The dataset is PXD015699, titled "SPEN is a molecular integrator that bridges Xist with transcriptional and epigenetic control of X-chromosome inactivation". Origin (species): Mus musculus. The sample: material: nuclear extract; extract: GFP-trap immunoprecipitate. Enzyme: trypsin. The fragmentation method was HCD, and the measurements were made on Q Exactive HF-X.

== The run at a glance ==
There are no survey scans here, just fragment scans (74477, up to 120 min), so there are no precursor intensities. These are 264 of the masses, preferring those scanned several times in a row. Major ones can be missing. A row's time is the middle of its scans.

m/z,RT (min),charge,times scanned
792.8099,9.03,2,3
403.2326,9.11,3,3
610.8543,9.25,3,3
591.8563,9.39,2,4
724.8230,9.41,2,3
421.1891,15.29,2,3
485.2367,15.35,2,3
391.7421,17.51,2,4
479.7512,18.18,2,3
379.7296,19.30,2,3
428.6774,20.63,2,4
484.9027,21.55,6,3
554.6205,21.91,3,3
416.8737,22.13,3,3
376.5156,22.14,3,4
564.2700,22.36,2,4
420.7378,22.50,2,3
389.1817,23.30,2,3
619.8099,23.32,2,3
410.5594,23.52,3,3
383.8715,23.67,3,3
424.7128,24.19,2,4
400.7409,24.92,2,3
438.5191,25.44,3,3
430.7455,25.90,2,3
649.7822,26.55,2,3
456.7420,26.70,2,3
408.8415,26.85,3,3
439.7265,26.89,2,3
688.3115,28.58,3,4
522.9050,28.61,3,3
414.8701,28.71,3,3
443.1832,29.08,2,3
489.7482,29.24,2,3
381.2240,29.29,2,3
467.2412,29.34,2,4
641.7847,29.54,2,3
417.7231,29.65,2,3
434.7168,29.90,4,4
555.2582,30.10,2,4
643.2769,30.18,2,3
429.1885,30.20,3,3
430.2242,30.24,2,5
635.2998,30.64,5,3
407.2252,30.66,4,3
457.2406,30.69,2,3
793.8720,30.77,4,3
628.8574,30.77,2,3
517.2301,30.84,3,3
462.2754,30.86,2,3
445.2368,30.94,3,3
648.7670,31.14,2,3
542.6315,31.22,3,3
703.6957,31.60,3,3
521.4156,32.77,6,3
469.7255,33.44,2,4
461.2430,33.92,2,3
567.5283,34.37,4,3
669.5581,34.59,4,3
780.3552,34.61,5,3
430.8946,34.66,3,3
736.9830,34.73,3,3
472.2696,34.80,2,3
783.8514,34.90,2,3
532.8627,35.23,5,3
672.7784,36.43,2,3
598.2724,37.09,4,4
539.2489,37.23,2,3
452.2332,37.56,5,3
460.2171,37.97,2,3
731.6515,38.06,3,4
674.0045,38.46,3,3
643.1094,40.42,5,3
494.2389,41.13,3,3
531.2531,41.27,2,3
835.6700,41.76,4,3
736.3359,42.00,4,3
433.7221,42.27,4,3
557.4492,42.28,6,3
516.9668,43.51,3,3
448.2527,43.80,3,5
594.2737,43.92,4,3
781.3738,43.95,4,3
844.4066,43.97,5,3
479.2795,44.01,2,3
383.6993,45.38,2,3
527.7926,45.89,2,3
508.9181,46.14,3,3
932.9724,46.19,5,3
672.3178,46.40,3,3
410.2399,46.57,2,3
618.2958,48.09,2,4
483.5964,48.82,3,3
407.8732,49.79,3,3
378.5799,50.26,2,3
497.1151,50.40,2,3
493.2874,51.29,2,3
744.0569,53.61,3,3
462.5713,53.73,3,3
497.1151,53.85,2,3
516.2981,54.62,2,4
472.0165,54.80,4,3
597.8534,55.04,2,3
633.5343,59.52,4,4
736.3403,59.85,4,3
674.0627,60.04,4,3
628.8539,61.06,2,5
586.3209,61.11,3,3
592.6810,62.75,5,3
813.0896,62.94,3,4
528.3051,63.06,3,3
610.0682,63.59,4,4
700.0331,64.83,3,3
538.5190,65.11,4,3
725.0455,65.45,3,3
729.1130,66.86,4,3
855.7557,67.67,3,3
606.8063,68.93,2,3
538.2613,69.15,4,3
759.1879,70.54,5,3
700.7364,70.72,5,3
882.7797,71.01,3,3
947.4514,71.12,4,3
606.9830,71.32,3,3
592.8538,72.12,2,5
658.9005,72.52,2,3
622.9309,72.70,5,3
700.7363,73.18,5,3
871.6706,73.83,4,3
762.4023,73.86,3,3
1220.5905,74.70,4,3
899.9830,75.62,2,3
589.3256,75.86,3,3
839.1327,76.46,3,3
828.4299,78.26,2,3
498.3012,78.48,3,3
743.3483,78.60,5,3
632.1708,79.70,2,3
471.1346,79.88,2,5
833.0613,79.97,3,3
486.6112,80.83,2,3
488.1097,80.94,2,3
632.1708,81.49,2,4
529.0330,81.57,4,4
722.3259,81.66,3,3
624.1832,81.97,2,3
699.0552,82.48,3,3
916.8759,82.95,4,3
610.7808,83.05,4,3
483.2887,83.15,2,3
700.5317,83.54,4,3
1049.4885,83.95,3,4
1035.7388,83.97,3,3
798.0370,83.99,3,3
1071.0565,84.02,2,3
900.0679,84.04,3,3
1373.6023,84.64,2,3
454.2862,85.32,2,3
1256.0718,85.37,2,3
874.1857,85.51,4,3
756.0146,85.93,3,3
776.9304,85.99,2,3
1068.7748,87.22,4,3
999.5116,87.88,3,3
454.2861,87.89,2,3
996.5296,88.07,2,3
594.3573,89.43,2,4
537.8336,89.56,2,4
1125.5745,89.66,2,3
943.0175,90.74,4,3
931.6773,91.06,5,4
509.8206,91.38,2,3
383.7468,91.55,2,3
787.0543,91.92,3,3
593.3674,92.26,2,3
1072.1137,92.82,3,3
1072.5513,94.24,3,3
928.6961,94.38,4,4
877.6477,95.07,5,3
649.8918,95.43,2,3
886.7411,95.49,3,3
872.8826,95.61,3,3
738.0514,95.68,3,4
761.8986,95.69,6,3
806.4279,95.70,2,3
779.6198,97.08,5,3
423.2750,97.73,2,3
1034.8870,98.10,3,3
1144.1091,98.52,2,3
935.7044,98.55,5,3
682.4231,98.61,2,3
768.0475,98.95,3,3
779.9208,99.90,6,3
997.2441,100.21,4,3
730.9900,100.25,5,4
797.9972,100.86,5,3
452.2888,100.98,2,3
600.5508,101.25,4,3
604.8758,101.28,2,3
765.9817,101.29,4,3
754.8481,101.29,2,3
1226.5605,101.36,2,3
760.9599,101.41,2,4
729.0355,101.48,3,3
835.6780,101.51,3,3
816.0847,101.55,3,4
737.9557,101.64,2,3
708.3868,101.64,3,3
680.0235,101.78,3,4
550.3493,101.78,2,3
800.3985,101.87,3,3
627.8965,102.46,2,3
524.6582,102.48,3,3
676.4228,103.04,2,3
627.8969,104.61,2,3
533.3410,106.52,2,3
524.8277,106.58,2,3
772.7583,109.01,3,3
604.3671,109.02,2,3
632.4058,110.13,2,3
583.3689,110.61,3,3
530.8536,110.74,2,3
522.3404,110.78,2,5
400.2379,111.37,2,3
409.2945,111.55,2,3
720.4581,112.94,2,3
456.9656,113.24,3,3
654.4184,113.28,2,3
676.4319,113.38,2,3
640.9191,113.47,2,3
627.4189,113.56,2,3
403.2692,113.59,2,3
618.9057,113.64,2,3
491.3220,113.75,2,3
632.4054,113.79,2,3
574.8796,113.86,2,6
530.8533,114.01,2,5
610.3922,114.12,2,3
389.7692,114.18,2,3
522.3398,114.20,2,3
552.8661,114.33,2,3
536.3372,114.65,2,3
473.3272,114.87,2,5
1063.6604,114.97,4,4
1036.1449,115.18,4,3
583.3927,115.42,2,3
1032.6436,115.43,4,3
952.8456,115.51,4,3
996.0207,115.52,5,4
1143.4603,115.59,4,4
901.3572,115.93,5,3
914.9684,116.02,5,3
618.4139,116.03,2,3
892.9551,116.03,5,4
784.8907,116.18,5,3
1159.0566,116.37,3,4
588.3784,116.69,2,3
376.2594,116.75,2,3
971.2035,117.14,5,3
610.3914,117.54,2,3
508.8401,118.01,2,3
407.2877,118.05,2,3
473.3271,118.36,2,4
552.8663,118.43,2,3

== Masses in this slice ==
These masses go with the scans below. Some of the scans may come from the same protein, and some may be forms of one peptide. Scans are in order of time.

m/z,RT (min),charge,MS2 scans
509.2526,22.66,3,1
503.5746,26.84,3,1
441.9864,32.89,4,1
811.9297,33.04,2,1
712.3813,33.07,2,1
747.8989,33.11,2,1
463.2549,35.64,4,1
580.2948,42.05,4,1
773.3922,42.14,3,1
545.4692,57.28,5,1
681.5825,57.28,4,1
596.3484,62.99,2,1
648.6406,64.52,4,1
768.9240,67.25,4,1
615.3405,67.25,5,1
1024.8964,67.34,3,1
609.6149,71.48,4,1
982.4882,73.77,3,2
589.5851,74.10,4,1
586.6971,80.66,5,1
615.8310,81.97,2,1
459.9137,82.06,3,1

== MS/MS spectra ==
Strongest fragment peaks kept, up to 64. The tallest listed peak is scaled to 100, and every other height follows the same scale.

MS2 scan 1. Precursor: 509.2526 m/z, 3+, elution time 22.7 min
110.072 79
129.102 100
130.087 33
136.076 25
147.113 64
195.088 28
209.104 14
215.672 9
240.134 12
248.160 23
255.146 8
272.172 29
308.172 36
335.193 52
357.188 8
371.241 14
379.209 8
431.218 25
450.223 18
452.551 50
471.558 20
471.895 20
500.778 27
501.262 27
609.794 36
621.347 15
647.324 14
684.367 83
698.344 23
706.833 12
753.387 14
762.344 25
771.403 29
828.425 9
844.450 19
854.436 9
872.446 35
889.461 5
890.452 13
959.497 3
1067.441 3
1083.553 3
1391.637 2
Marked peaks: H immonium at 110.072 | y11^3 at 452.551 | y10^2 at 609.794 | b3 at 308.172 | y2 at 272.172 | b8-18^2 at 431.218 | y6 at 762.344 | y6-64 at 698.344 | y12^3 isotope at 471.895 | y12^3 at 471.558 | y3 at 371.241 | y5 at 647.324 | y12^2 at 706.833 | b4 at 379.209 | y2-17 at 255.146
Interpretation: LGHAEQKDEM[+15.9949]VPR [99%]
From: Protein RCC2 (Rcc2, Q8BK67)
Probably mixed in: RAEVLDSTK (2+, m/z 509.78): y1 at 147.113 | y2 at 248.160 | y3 at 335.193 | b3 at 357.188 | y4 at 450.223 | b6 at 684.367 | b7 at 771.403 | b8 at 872.446

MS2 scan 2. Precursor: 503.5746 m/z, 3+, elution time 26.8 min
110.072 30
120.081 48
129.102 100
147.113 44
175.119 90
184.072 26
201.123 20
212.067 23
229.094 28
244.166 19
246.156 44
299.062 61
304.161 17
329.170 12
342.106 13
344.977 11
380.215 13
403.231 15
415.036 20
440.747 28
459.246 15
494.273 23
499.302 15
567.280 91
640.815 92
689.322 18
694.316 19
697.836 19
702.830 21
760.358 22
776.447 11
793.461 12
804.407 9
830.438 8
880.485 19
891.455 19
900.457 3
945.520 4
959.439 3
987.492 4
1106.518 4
Marked peaks: y10^2 at 640.815 | y9^2 at 567.280 | y1 at 175.119 | F immonium at 120.081 | b2 at 229.094 | b2-17 at 212.067 | y11^2 at 697.836 | y11-17^2 at 689.322 | y2 at 304.161 | y3 at 403.231 | y7^2 at 459.246 | y8-17 at 987.492 | b8-18 at 959.439 | y7-17 at 900.457
Interpretation: NNFESTRQEVER [99%]
From: Rho GTPase-activating protein 42 (Arhgap42, B2RQE8)

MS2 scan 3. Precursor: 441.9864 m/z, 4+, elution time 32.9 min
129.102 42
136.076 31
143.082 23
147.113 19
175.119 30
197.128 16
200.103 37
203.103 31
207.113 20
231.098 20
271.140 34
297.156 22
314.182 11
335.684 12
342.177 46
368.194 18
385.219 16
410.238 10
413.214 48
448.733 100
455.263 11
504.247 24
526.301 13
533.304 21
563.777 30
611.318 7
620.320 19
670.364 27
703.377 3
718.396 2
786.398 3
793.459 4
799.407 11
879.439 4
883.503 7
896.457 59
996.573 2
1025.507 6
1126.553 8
Marked peaks: y7^2 at 448.733 | y7 at 896.457 | b6 at 413.214 | b5 at 342.177 | b3 at 200.103 | b4 at 271.140 | internal TE-28 at 203.103 | y9^2 at 563.777 | y1 at 175.119 | y5 at 670.364 | y8-18^2 at 504.247 | b2 at 143.082 | y4 at 533.304 | internal TE at 231.098 | y10^2 at 620.320 | a6 at 385.219 | b7 at 526.301 | y5^2 at 335.684 | y6 at 799.407 | a5 at 314.182 | y9 at 1126.553 | y10-18^2 at 611.318 | y8 at 1025.507 | y7-17 at 879.439 | y12-18^2 at 703.377
Interpretation: AAGAAAIITEPEHTKER [99%]
From: Protein RCC2 (Rcc2, Q8BK67)

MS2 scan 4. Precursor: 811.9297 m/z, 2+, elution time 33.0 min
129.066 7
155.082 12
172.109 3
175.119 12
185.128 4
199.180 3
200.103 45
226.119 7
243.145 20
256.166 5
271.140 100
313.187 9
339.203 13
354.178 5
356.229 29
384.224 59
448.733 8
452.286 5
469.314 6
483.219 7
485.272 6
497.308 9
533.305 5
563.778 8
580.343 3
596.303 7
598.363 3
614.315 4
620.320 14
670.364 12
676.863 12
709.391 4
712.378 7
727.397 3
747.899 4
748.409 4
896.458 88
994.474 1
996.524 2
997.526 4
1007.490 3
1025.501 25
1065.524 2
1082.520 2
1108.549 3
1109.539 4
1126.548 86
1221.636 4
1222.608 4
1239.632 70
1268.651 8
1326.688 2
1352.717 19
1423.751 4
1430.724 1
Against scan 3, the neutral mass is about 142.07 Da lighter. Recurring here: scan 3's y4, y5, y7, y7^2, y8, y9, y9^2 and y10^2. Shifted by that mass: that scan's b4 to 129.066 (b2 here), b5 to 200.103 (b3 here), b6 to 271.140 (b4 here), b7 to 384.224 (b5 here).
Marked peaks: b4 at 271.140 | y7 at 896.458 | y9 at 1126.548 | y10 at 1239.632 | b5 at 384.224 | b3 at 200.103 | a5 at 356.229 | y8 at 1025.501 | a4 at 243.145 | y11 at 1352.717 | y10^2 at 620.320 | y11^2 at 676.863 | y5 at 670.364 | y1 at 175.119 | b6 at 497.308 | y9^2 at 563.778 | y7^2 at 448.733 | b12^2 at 596.303 | y12^2 at 712.378 | b2 at 129.066 | a6 at 469.314 | y4 at 533.305 | internal AAI at 256.166 | internal AI at 185.128 | b8-18 at 709.391 | y12 at 1423.751 | y10-17 at 1222.608 | y13^2 at 747.899 | a3 at 172.109 | b8 at 727.397 | y8-18 at 1007.490 | b7-18 at 580.343 | b14-18 at 1430.724
Interpretation: GAAAIITEPEHTKER [99%]
From: Protein RCC2 (Rcc2, Q8BK67)

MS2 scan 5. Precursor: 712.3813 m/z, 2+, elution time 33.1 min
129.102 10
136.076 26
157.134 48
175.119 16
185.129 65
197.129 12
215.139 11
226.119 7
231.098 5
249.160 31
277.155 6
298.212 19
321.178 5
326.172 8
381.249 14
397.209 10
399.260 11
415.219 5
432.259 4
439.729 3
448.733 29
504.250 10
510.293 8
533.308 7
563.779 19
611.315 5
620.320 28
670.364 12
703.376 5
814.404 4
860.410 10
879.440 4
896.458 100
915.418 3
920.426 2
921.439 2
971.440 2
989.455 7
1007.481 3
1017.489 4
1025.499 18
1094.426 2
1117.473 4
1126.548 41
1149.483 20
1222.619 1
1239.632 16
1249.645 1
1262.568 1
Against scan 4, the neutral mass is about 199.10 Da lighter. Recurring here: scan 4's y5, y7, y7^2, y8, y9, y9^2, y10 and y10^2. Moved by the same mass: that scan's b5 to 185.129 (b2 here), b6 to 298.212 (b3 here).
Marked peaks: y7 at 896.458 | b2 at 185.129 | a2 at 157.134 | y9 at 1126.548 | y7^2 at 448.733 | y10^2 at 620.320 | b3 at 298.212 | y9^2 at 563.779 | y8 at 1025.499 | y1 at 175.119 | y10 at 1239.632 | b4-18 at 381.249 | y5 at 670.364 | internal IT-18 at 197.129 | b4 at 399.260 | internal IT at 215.139 | y8-18^2 at 504.250 | b5-18 at 510.293 | y4 at 533.308 | internal TE at 231.098 | p-18^2 at 703.376 | y10-18^2 at 611.315 | y7-17 at 879.440 | y3 at 432.259 | y7-18^2 at 439.729 | y8-18 at 1007.481 | b11 at 1249.645
Interpretation: AIITEPEHTKER [99%]
From: Protein RCC2 (Rcc2, Q8BK67)

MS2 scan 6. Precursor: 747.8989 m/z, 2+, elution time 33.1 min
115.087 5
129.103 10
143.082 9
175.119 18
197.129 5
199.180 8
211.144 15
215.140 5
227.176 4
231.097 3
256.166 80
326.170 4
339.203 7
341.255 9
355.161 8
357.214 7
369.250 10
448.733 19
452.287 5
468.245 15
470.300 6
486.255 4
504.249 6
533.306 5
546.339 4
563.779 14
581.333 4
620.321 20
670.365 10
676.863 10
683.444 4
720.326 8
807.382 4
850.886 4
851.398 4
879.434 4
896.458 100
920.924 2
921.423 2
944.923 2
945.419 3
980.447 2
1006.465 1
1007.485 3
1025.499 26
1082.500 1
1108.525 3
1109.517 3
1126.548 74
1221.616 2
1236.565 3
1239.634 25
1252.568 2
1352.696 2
Against scan 5, the neutral mass is about 71.04 Da heavier. Shared peaks include scan 5's y5, y7, y7^2, y8, y9, y9^2, y10 and y10^2. Shifted by that mass: scan 5's b2 to 256.166 (b3 here), b3 to 369.250 (b4 here), b4 to 470.300 (b5 here).
Marked peaks: y7 at 896.458 | b3 at 256.166 | y9 at 1126.548 | y8 at 1025.499 | y10 at 1239.634 | y10^2 at 620.321 | y7^2 at 448.733 | y1 at 175.119 | y9^2 at 563.779 | y5 at 670.365 | y11^2 at 676.863 | b4 at 369.250 | b2 at 143.082 | a4 at 341.255 | internal II-28 at 199.180 | y8-18^2 at 504.249 | b5 at 470.300 | y4 at 533.306 | internal IT-18 at 197.129 | b5-18 at 452.287 | a2 at 115.087 | internal IT at 215.140 | y7-17 at 879.434 | internal II at 227.176 | b6-18 at 581.333 | internal TE at 231.097 | y8-18 at 1007.485 | y9-17 at 1109.517 | y10-18 at 1221.616
Interpretation: AAIITEPEHTKER [99%]
From: Protein RCC2 (Rcc2, Q8BK67)

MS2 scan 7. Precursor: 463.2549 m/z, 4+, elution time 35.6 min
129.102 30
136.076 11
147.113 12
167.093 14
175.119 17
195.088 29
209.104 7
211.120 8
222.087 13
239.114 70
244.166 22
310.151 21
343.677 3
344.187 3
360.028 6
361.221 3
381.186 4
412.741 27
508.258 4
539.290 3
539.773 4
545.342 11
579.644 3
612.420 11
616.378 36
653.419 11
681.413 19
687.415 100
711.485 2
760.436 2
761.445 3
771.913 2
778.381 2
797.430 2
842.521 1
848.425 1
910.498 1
Marked peaks: y1-18 at 129.102 | b6-17^2 at 310.151 | y1 at 147.113 | y5 at 612.420 | b5 at 508.258 | y15^3 at 579.644 | y6 at 711.485 | y13^2 at 771.913 | y7 at 842.521
Interpretation: LGHAEQKDEMVPRLVK [90%]
From: Protein RCC2 (Rcc2, Q8BK67)

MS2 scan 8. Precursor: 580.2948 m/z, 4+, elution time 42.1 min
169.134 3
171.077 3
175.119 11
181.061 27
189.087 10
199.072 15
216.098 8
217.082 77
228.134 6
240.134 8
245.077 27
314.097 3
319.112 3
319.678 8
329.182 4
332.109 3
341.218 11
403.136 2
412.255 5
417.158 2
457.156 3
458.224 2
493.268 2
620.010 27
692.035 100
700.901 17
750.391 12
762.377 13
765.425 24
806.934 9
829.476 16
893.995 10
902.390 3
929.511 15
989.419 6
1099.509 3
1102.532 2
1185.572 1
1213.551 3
Marked peaks: y17^3 at 692.035 | a2 at 217.082 | b2 at 245.077 | y15^3 at 620.010 | y12^2 at 765.425 | y11^2 at 700.901 | y13^2 at 829.476 | y15^2 at 929.511 | y6 at 762.377 | y1 at 175.119 | y14^2 at 893.995 | internal AEK at 329.182 | b3-18 at 314.097 | b3 at 332.109 | internal EAEK at 458.224 | internal ESEA at 417.158
Interpretation: DESEAEKEKLQRLPEYTPR [99%]
From: Protein RCC2 (Rcc2, Q8BK67)

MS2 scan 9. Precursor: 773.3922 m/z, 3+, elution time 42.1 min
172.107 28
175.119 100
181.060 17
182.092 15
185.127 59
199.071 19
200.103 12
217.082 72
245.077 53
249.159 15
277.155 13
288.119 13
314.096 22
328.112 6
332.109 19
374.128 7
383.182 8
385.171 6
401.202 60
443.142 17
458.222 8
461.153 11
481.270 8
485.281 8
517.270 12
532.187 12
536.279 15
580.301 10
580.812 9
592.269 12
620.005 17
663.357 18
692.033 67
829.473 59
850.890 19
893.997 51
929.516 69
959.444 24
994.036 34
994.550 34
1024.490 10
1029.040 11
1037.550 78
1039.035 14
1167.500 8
Same neutral mass as scan 8, at another charge and at about the same time. Shared peaks include that scan's b2, b3, y1, y13^2, y14^2, y15^2 and y17^3.
Marked peaks: y1 at 175.119 | y17^2 at 1037.550 | a2 at 217.082 | y15^2 at 929.516 | y17^3 at 692.033 | y13^2 at 829.473 | b2 at 245.077 | y14^2 at 893.997 | y16^2 at 994.036 | b3-18 at 314.096 | b3 at 332.109 | b4-18 at 443.142 | y4 at 536.279 | internal SEA at 288.119 | b5 at 532.187 | b4 at 461.153 | y17-17^2 at 1029.040 | internal EAEK at 458.222
Interpretation: DESEAEKEKLQRLPEYTPR [90%]
From: Protein RCC2 (Rcc2, Q8BK67)

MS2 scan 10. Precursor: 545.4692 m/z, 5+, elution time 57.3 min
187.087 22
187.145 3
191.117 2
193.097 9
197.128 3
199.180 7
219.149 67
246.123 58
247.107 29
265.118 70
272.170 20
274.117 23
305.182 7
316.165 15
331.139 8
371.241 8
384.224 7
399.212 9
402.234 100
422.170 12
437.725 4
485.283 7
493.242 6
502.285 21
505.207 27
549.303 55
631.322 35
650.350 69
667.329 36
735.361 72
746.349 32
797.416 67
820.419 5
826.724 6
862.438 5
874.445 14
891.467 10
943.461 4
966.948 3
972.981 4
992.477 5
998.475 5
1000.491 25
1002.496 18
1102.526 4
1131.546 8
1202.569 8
Marked peaks: y20^3 at 735.361 | a2 at 219.149 | y18^3 at 667.329 | y5 at 631.322 | y6 at 746.349 | y18^2 at 1000.491 | y4 at 502.285 | y2 at 272.170 | y8 at 1002.496 | y5^2 at 316.165 | y7 at 874.445 | y9 at 1131.546 | y3 at 371.241 | internal SWG at 331.139 | y10 at 1202.569 | y8-17^2 at 493.242 | y20^2 at 1102.526 | y7^2 at 437.725 | y16^2 at 943.461
Interpretation: VFSWGFGGYGRLGHAEQKDEMVPR [99%]
From: Protein RCC2 (Rcc2, Q8BK67)
Probably mixed in: EYFTFPASK (2+, m/z 545.27): y3 at 305.182 | y4 at 402.234 | y5 at 549.303 | y6 at 650.350 | y7 at 797.416

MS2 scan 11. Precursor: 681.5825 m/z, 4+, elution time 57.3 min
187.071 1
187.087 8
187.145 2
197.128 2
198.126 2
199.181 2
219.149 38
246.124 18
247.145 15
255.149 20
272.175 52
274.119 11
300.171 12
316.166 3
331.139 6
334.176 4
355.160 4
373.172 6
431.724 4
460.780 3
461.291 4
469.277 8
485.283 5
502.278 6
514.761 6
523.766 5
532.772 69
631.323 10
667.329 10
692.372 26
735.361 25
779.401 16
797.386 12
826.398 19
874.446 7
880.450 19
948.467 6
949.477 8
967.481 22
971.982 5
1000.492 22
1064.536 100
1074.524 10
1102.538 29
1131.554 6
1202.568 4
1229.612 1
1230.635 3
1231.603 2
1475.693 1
The same neutral mass as scan 10, in a different charge state and at about the same time. The peaks in common include that scan's y5, y5^2, y7, y9, y18^2, y18^3, y20^2 and y20^3.
Marked peaks: y2 at 272.175 | a2 at 219.149 | y20^2 at 1102.538 | y20^3 at 735.361 | y18^2 at 1000.492 | y2-17 at 255.149 | y22^3 at 826.398 | internal SW-28 at 246.124 | b2 at 247.145 | y21^3 at 797.386 | internal SW at 274.119 | y5 at 631.323 | y18^3 at 667.329 | y7 at 874.446 | y4 at 502.278 | internal SWG at 331.139 | y9 at 1131.554 | internal KDE at 373.172 | y17^2 at 971.982 | internal KDE-18 at 355.160 | b3 at 334.176 | y5^2 at 316.166 | internal VP at 197.128
Interpretation: VFSWGFGGYGRLGHAEQKDEMVPR [90%]
From: Protein RCC2 (Rcc2, Q8BK67)

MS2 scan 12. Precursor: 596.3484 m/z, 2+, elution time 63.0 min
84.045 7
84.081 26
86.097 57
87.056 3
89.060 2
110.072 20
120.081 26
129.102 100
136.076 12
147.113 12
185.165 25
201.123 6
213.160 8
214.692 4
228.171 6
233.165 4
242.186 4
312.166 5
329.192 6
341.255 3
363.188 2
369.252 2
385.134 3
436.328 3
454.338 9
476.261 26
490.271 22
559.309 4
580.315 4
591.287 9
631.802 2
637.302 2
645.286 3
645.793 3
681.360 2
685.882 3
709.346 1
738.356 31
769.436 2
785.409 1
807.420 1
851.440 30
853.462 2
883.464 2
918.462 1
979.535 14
Marked peaks: L/I immonium at 86.097 | y6 at 738.356 | y7 at 851.440 | K-17 immonium at 84.081 | y4 at 476.261 | F immonium at 120.081 | a2 at 185.165 | y8^2 at 490.271 | y8 at 979.535 | b4 at 454.338 | y5 at 591.287 | b2 at 213.160 | internal VK at 228.171 | y3 at 329.192 | y3-17 at 312.166 | internal KL at 242.186 | b4-18 at 436.328 | b3 at 341.255
Interpretation: LVKLFDFPGR [99%]
From: Protein RCC2 (Rcc2, Q8BK67)

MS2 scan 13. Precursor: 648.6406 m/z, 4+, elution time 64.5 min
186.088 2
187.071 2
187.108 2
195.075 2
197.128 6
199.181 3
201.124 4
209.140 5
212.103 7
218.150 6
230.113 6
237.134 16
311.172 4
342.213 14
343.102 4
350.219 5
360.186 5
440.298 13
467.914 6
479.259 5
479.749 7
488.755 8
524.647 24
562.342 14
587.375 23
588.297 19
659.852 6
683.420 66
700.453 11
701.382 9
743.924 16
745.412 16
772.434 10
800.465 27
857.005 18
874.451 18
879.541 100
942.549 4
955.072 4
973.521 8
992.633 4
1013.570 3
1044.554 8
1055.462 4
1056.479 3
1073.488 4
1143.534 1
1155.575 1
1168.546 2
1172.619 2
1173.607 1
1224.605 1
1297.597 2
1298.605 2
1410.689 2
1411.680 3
Marked peaks: y8 at 879.541 | y6 at 683.420 | b14^2 at 800.465 | b15^2 at 857.005 | b13^2 at 743.924 | y6^2 at 342.213 | b4 at 440.298 | b6 at 700.453 | internal PN at 212.103 | internal PV at 197.128 | internal VPN at 311.172 | y9 at 992.633 | b17^2 at 955.072 | internal GQ at 186.088
Interpretation: RVAIFIEKTKDGQILPVPNVVVR [90%]
From: Protein RCC2 (Rcc2, Q8BK67)

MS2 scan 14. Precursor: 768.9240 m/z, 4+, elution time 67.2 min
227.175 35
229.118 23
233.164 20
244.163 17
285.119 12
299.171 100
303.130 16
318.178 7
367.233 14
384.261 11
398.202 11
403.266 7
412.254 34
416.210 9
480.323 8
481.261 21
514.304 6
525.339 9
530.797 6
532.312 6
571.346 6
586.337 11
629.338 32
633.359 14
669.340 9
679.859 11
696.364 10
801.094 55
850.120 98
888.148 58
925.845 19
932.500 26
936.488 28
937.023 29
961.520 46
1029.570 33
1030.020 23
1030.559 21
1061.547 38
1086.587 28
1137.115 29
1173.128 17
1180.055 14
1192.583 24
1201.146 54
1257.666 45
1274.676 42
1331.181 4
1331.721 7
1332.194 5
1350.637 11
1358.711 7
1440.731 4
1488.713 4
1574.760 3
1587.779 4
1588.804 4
Marked peaks: b3 at 299.171 | y22^3 at 850.120 | y21^3 at 801.094 | y21^2 at 1201.146 | y8 at 961.520 | y22^2 at 1274.676 | internal LL at 227.175 | b4 at 412.254 | y17^2 at 1029.570 | y19^2 at 1137.115 | y18^2 at 1086.587 | internal DL at 229.118 | y8^2 at 481.261 | y15^3 at 586.337 | a4 at 384.261 | b5 at 525.339 | internal IFG at 318.178 | y9^2 at 530.797
Interpretation: GQLLIFGATNWDLIGRKEVPKQQAAYR [90%]
From: Protein RCC2 (Rcc2, Q8BK67)

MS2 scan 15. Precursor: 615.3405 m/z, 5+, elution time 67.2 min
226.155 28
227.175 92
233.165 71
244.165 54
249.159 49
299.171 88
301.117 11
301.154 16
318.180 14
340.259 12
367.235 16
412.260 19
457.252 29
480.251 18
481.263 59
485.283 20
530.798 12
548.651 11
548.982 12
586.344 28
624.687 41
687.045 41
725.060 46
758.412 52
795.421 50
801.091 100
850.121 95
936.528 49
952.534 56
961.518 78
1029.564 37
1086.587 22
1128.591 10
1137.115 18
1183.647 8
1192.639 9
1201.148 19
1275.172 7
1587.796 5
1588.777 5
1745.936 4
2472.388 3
Same neutral mass as scan 14, in a different charge state and at about the same time. The peaks in common include scan 14's y9^2, y15^3, y17^2, y18^2, y19^2, y21^2, y21^3 and y22^3.
Marked peaks: y21^3 at 801.091 | y22^3 at 850.121 | internal LL at 227.175 | b3 at 299.171 | y8 at 961.518 | y8^2 at 481.263 | y19^3 at 758.412 | y16^2 at 936.528 | y16^3 at 624.687 | y17^2 at 1029.564 | y15^3 at 586.344 | internal PK at 226.155 | y18^2 at 1086.587 | y21^2 at 1201.148 | b4 at 412.260 | y19^2 at 1137.115 | y4 at 480.251 | internal IFG at 318.180 | internal LLI at 340.259 | y14^3 isotope at 548.982 | y9^2 at 530.798 | y14^3 at 548.651 | y19-17^2 at 1128.591 | y21-17^2 at 1192.639
Interpretation: GQLLIFGATNWDLIGRKEVPKQQAAYR [99%]
From: Protein RCC2 (Rcc2, Q8BK67)

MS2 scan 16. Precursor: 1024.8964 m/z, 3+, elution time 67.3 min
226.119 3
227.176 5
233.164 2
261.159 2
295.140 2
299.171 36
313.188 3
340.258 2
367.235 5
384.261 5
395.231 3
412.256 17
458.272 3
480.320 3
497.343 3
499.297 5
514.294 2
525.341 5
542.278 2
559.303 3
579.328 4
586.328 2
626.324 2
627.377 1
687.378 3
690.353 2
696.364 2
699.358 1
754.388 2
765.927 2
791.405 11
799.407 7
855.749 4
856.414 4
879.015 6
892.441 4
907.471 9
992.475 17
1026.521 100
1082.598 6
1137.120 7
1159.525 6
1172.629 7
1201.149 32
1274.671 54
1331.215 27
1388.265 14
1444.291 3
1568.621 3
The same neutral mass as scan 14, at another charge and at about the same time. Shared peaks include scan 14's b3, b4, b5, y19^2, y21^2 and y22^2.
Marked peaks: y22^2 at 1274.671 | b3 at 299.171 | y21^2 at 1201.149 | y23^2 at 1331.215 | b4 at 412.256 | y20^2 at 1172.629 | y19^2 at 1137.120 | y15^2 at 879.015 | b5 at 525.341 | a4 at 384.261 | internal LL at 227.176 | y25^2 at 1444.291 | b4-17 at 395.231 | a5 at 497.343 | y13^2 at 765.927 | internal IF at 261.159 | internal IF-28 at 233.164 | internal LLI at 340.258
Interpretation: GQLLIFGATNWDLIGRKEVPKQQAAYR [90%]
From: Protein RCC2 (Rcc2, Q8BK67)

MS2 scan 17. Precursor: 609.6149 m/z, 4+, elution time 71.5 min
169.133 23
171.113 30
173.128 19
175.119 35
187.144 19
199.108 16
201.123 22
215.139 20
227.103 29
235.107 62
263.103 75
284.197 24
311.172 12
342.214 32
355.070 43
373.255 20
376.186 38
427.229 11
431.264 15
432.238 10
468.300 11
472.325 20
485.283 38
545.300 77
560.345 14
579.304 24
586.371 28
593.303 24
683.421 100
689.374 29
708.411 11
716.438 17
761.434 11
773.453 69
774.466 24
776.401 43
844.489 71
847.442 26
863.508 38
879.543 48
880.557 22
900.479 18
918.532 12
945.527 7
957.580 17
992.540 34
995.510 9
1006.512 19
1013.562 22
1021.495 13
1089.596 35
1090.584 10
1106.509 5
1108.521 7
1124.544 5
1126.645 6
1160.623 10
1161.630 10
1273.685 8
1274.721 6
Relative to scan 13, this peptide measures about 156.10 Da lighter. Shared peaks include that scan's y6, y6^2 and y8. Moved by the same mass: that scan's b4 to 284.197 (b3 here).
Marked peaks: y6 at 683.421 | y8 at 879.543 | y1 at 175.119 | y6^2 at 342.214 | b2 at 171.113 | y5 at 586.371 | b3 at 284.197 | y4 at 472.325 | y3 at 373.255 | b4 at 431.264 | internal VPN at 311.172
Interpretation: VAIFIEKTKDGQILPVPNVVVR [90%]
From: Protein RCC2 (Rcc2, Q8BK67)
Probably mixed in: DFLAGGVAAAISK (2+, m/z 610.34): b2 at 263.103 | b3 at 376.186 | y6 at 560.345 | y9 at 773.453 | y10 at 844.489 | y11 at 957.580

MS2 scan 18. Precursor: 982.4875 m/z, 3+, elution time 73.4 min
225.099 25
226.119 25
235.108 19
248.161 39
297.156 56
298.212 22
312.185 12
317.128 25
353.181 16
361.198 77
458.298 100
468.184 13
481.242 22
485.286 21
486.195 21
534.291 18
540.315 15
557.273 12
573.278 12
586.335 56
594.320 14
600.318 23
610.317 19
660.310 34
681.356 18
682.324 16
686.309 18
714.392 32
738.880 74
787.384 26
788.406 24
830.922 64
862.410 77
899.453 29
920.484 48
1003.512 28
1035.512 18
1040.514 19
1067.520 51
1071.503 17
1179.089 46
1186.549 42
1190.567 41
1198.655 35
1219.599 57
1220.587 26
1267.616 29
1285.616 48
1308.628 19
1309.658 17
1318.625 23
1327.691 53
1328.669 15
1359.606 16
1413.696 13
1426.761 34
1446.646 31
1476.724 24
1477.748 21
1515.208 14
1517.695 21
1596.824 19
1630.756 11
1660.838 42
Marked peaks: y4 at 458.298 | y13^2 at 738.880 | y15^2 at 830.922 | internal PAQ at 297.156 | y9 at 1067.520 | b13 at 1285.616 | y8 at 920.484 | y15 at 1660.838 | b12 at 1186.549 | y2 at 248.161 | b13-18 at 1267.616 | b3 at 317.128 | b6 at 600.318 | internal PSPAQ at 481.242 | internal PSPA at 353.181 | internal PAQIM[+15.9949] at 557.273
Interpretation: MGQLGLGNQTDAVPSPAQIM[+15.9949]YNGQPITK [90%]
From: Protein RCC2 (Rcc2, Q8BK67)

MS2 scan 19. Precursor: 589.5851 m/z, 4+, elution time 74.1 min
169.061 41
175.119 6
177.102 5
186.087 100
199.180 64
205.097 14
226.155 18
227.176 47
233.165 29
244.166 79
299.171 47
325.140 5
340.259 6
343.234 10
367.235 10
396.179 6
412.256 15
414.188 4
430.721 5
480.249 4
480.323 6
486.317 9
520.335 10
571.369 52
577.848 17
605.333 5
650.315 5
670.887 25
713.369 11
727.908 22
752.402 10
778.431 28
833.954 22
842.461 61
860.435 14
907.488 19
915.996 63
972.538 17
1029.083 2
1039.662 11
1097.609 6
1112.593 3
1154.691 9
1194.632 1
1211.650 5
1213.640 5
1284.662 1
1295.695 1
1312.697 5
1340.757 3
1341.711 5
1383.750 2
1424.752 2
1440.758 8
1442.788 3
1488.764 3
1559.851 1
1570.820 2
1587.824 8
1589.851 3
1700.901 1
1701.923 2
Against scan 15, this peptide measures about 717.35 Da lighter. The peaks in common include that scan's b3 and b4. Shifted by that mass, divided by the ion's charge: that scan's y8 to 244.166 (y2 here), y16^2 to 577.848 (y10^2 here), y17^2 to 670.887 (y11^2 here), y18^2 to 727.908 (y12^2 here), y19^2 to 778.431 (y13^2 here).
Marked peaks: b2 at 186.087 | y2 at 244.166 | internal LL-28 at 199.180 | y16^2 at 915.996 | y15^2 at 842.461 | internal LL at 227.176 | b3 at 299.171 | b2-17 at 169.061 | y13^2 at 778.431 | y11^2 at 670.887 | y12^2 at 727.908 | y15-17^2 at 833.954 | y16-17^2 at 907.488 | y2-18 at 226.155 | y10^2 at 577.848 | y17^2 at 972.538 | b4 at 412.256 | internal FG at 205.097 | y9 at 1039.662 | y9^2 at 520.335 | y3 at 343.234 | y10 at 1154.691 | internal LLI at 340.259 | internal FG-28 at 177.102 | y11 at 1340.757 | y18^2 at 1029.083
Interpretation: GQLLIFGATNWDLIGRKEVPK [99%]
From: Protein RCC2 (Rcc2, Q8BK67)

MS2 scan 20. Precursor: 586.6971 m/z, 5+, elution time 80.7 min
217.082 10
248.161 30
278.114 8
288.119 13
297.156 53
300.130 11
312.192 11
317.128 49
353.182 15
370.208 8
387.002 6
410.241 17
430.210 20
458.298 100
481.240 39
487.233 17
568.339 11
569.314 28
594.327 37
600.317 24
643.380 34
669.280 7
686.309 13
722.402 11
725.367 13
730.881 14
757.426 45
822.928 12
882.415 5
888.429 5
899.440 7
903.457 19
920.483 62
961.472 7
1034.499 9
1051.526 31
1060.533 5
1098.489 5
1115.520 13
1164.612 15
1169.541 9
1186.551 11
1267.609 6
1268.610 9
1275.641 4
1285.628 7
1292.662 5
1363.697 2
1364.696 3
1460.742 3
Against scan 18, the neutral mass is about 15.99 Da lighter. Shared peaks include that scan's b3, b6, b12, b13, y2, y4 and y8. Moved by the same mass, divided by the ion's charge: that scan's y9 to 1051.526, y13^2 to 730.881, y15^2 to 822.928.
Marked peaks: y4 at 458.298 | y8 at 920.483 | internal PAQ at 297.156 | b3 at 317.128 | y7 at 757.426 | internal PSPAQ at 481.240 | internal PSPAQI at 594.327 | y6 at 643.380 | y9 at 1051.526 | y2 at 248.161 | b6 at 600.317 | b4 at 430.210 | y8-17 at 903.457 | internal PAQI at 410.241 | b5 at 487.233 | internal PSPA at 353.182 | y10 at 1164.612 | y13^2 at 730.881 | internal TDA at 288.119 | b11 at 1115.520 | y15^2 at 822.928 | y5-18 at 568.339 | internal PIT at 312.192 | b12 at 1186.551 | internal GNQ at 300.130 | internal TD at 217.082 | b12-17 at 1169.541 | b13-17 at 1268.610 | y9-17 at 1034.499 | internal YN at 278.114 | y7-18^2 at 370.208 | b13 at 1285.628 | b9 at 899.440 | b13-18 at 1267.609 | y11 at 1292.662 | b11-17 at 1098.489 | b9-17 at 882.415 | y11-17 at 1275.641 | y12 isotope at 1364.696 | y13 at 1460.742 | y12 at 1363.697
Interpretation: MGQLGLGNQTDAVPSPAQIMYNGQPITK [99%]
From: Protein RCC2 (Rcc2, Q8BK67)

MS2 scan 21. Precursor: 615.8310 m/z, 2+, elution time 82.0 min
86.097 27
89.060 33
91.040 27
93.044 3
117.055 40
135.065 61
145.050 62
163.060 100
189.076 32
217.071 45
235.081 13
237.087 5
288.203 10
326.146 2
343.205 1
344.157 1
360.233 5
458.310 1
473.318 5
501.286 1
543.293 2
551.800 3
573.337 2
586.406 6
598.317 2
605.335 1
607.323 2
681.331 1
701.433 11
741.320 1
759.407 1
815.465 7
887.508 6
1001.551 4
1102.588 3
Marked peaks: L/I immonium at 86.097 | y6 at 701.433 | y5 at 586.406 | y7 at 887.508 | y3 at 360.233 | y4 at 473.318 | y8 at 1001.551 | y9 at 1102.588 | y9^2 at 551.800 | p-17^2 at 607.323 | y9-17^2 at 543.293 | b4-18 at 326.146 | y8^2 at 501.286 | y3-17 at 343.205 | b4 at 344.157 | b7-17 at 741.320
Interpretation: GATNWDLIGRK [90%]
From: Protein RCC2 (Rcc2, Q8BK67)

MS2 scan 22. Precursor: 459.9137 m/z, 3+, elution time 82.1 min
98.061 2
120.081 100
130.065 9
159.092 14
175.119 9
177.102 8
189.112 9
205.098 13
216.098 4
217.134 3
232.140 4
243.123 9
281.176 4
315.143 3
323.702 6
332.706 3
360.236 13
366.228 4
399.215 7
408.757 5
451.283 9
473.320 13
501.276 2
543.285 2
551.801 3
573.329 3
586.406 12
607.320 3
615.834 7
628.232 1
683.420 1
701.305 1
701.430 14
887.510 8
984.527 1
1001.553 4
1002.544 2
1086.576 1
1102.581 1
Against scan 21, the neutral mass is about 147.07 Da heavier. Recurring here: that scan's y3, y4, y5, y6, y7, y8, y8^2 and y9^2.
Marked peaks: F immonium at 120.081 | y6 at 701.430 | W immonium at 159.092 | y3 at 360.236 | y4 at 473.320 | b2 at 205.098 | y5 at 586.406 | a2 at 177.102 | y7 at 887.510 | y11^2 at 615.834 | internal TN at 216.098 | y8 at 1001.553 | y9^2 at 551.801 | y8^2 at 501.276 | y9-17^2 at 543.285 | y8-17 at 984.527 | y6-18 at 683.420
Interpretation: FGATNWDLIGRK [99%]
From: Protein RCC2 (Rcc2, Q8BK67)

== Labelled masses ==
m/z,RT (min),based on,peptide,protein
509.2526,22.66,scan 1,LGHAEQKDEM[+15.9949]VPR,Rcc2
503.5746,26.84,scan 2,NNFESTRQEVER,Arhgap42
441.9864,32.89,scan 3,AAGAAAIITEPEHTKER,Rcc2
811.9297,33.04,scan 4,GAAAIITEPEHTKER,Rcc2
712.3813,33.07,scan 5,AIITEPEHTKER,Rcc2
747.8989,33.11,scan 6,AAIITEPEHTKER,Rcc2
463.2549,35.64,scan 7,LGHAEQKDEMVPRLVK,Rcc2
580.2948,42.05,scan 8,DESEAEKEKLQRLPEYTPR,Rcc2
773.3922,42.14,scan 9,DESEAEKEKLQRLPEYTPR,Rcc2
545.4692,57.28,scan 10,VFSWGFGGYGRLGHAEQKDEMVPR,Rcc2
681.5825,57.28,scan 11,VFSWGFGGYGRLGHAEQKDEMVPR,Rcc2
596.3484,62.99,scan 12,LVKLFDFPGR,Rcc2
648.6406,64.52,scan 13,RVAIFIEKTKDGQILPVPNVVVR,Rcc2
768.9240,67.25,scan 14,GQLLIFGATNWDLIGRKEVPKQQAAYR,Rcc2
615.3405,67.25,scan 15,GQLLIFGATNWDLIGRKEVPKQQAAYR,Rcc2
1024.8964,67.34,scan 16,GQLLIFGATNWDLIGRKEVPKQQAAYR,Rcc2
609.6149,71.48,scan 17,VAIFIEKTKDGQILPVPNVVVR,Rcc2
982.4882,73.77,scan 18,MGQLGLGNQTDAVPSPAQIM[+15.9949]YNGQPITK,Rcc2
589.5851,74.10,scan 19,GQLLIFGATNWDLIGRKEVPK,Rcc2
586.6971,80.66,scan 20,MGQLGLGNQTDAVPSPAQIMYNGQPITK,Rcc2
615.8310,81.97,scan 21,GATNWDLIGRK,Rcc2
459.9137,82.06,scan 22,FGATNWDLIGRK,Rcc2

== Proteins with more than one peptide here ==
- Scans 1, 3, 4, 5, 6, 7, 8, 9, 10, 11, 12, 13, 14, 15, 16, 17, 18, 19, 20, 21 and 22: 16 peptides of Protein RCC2 (Rcc2, Q8BK67). These scans cover residues 76-92, 102-128, 229-256, 309-331, 349-382 and 500-518 of its 520 residues.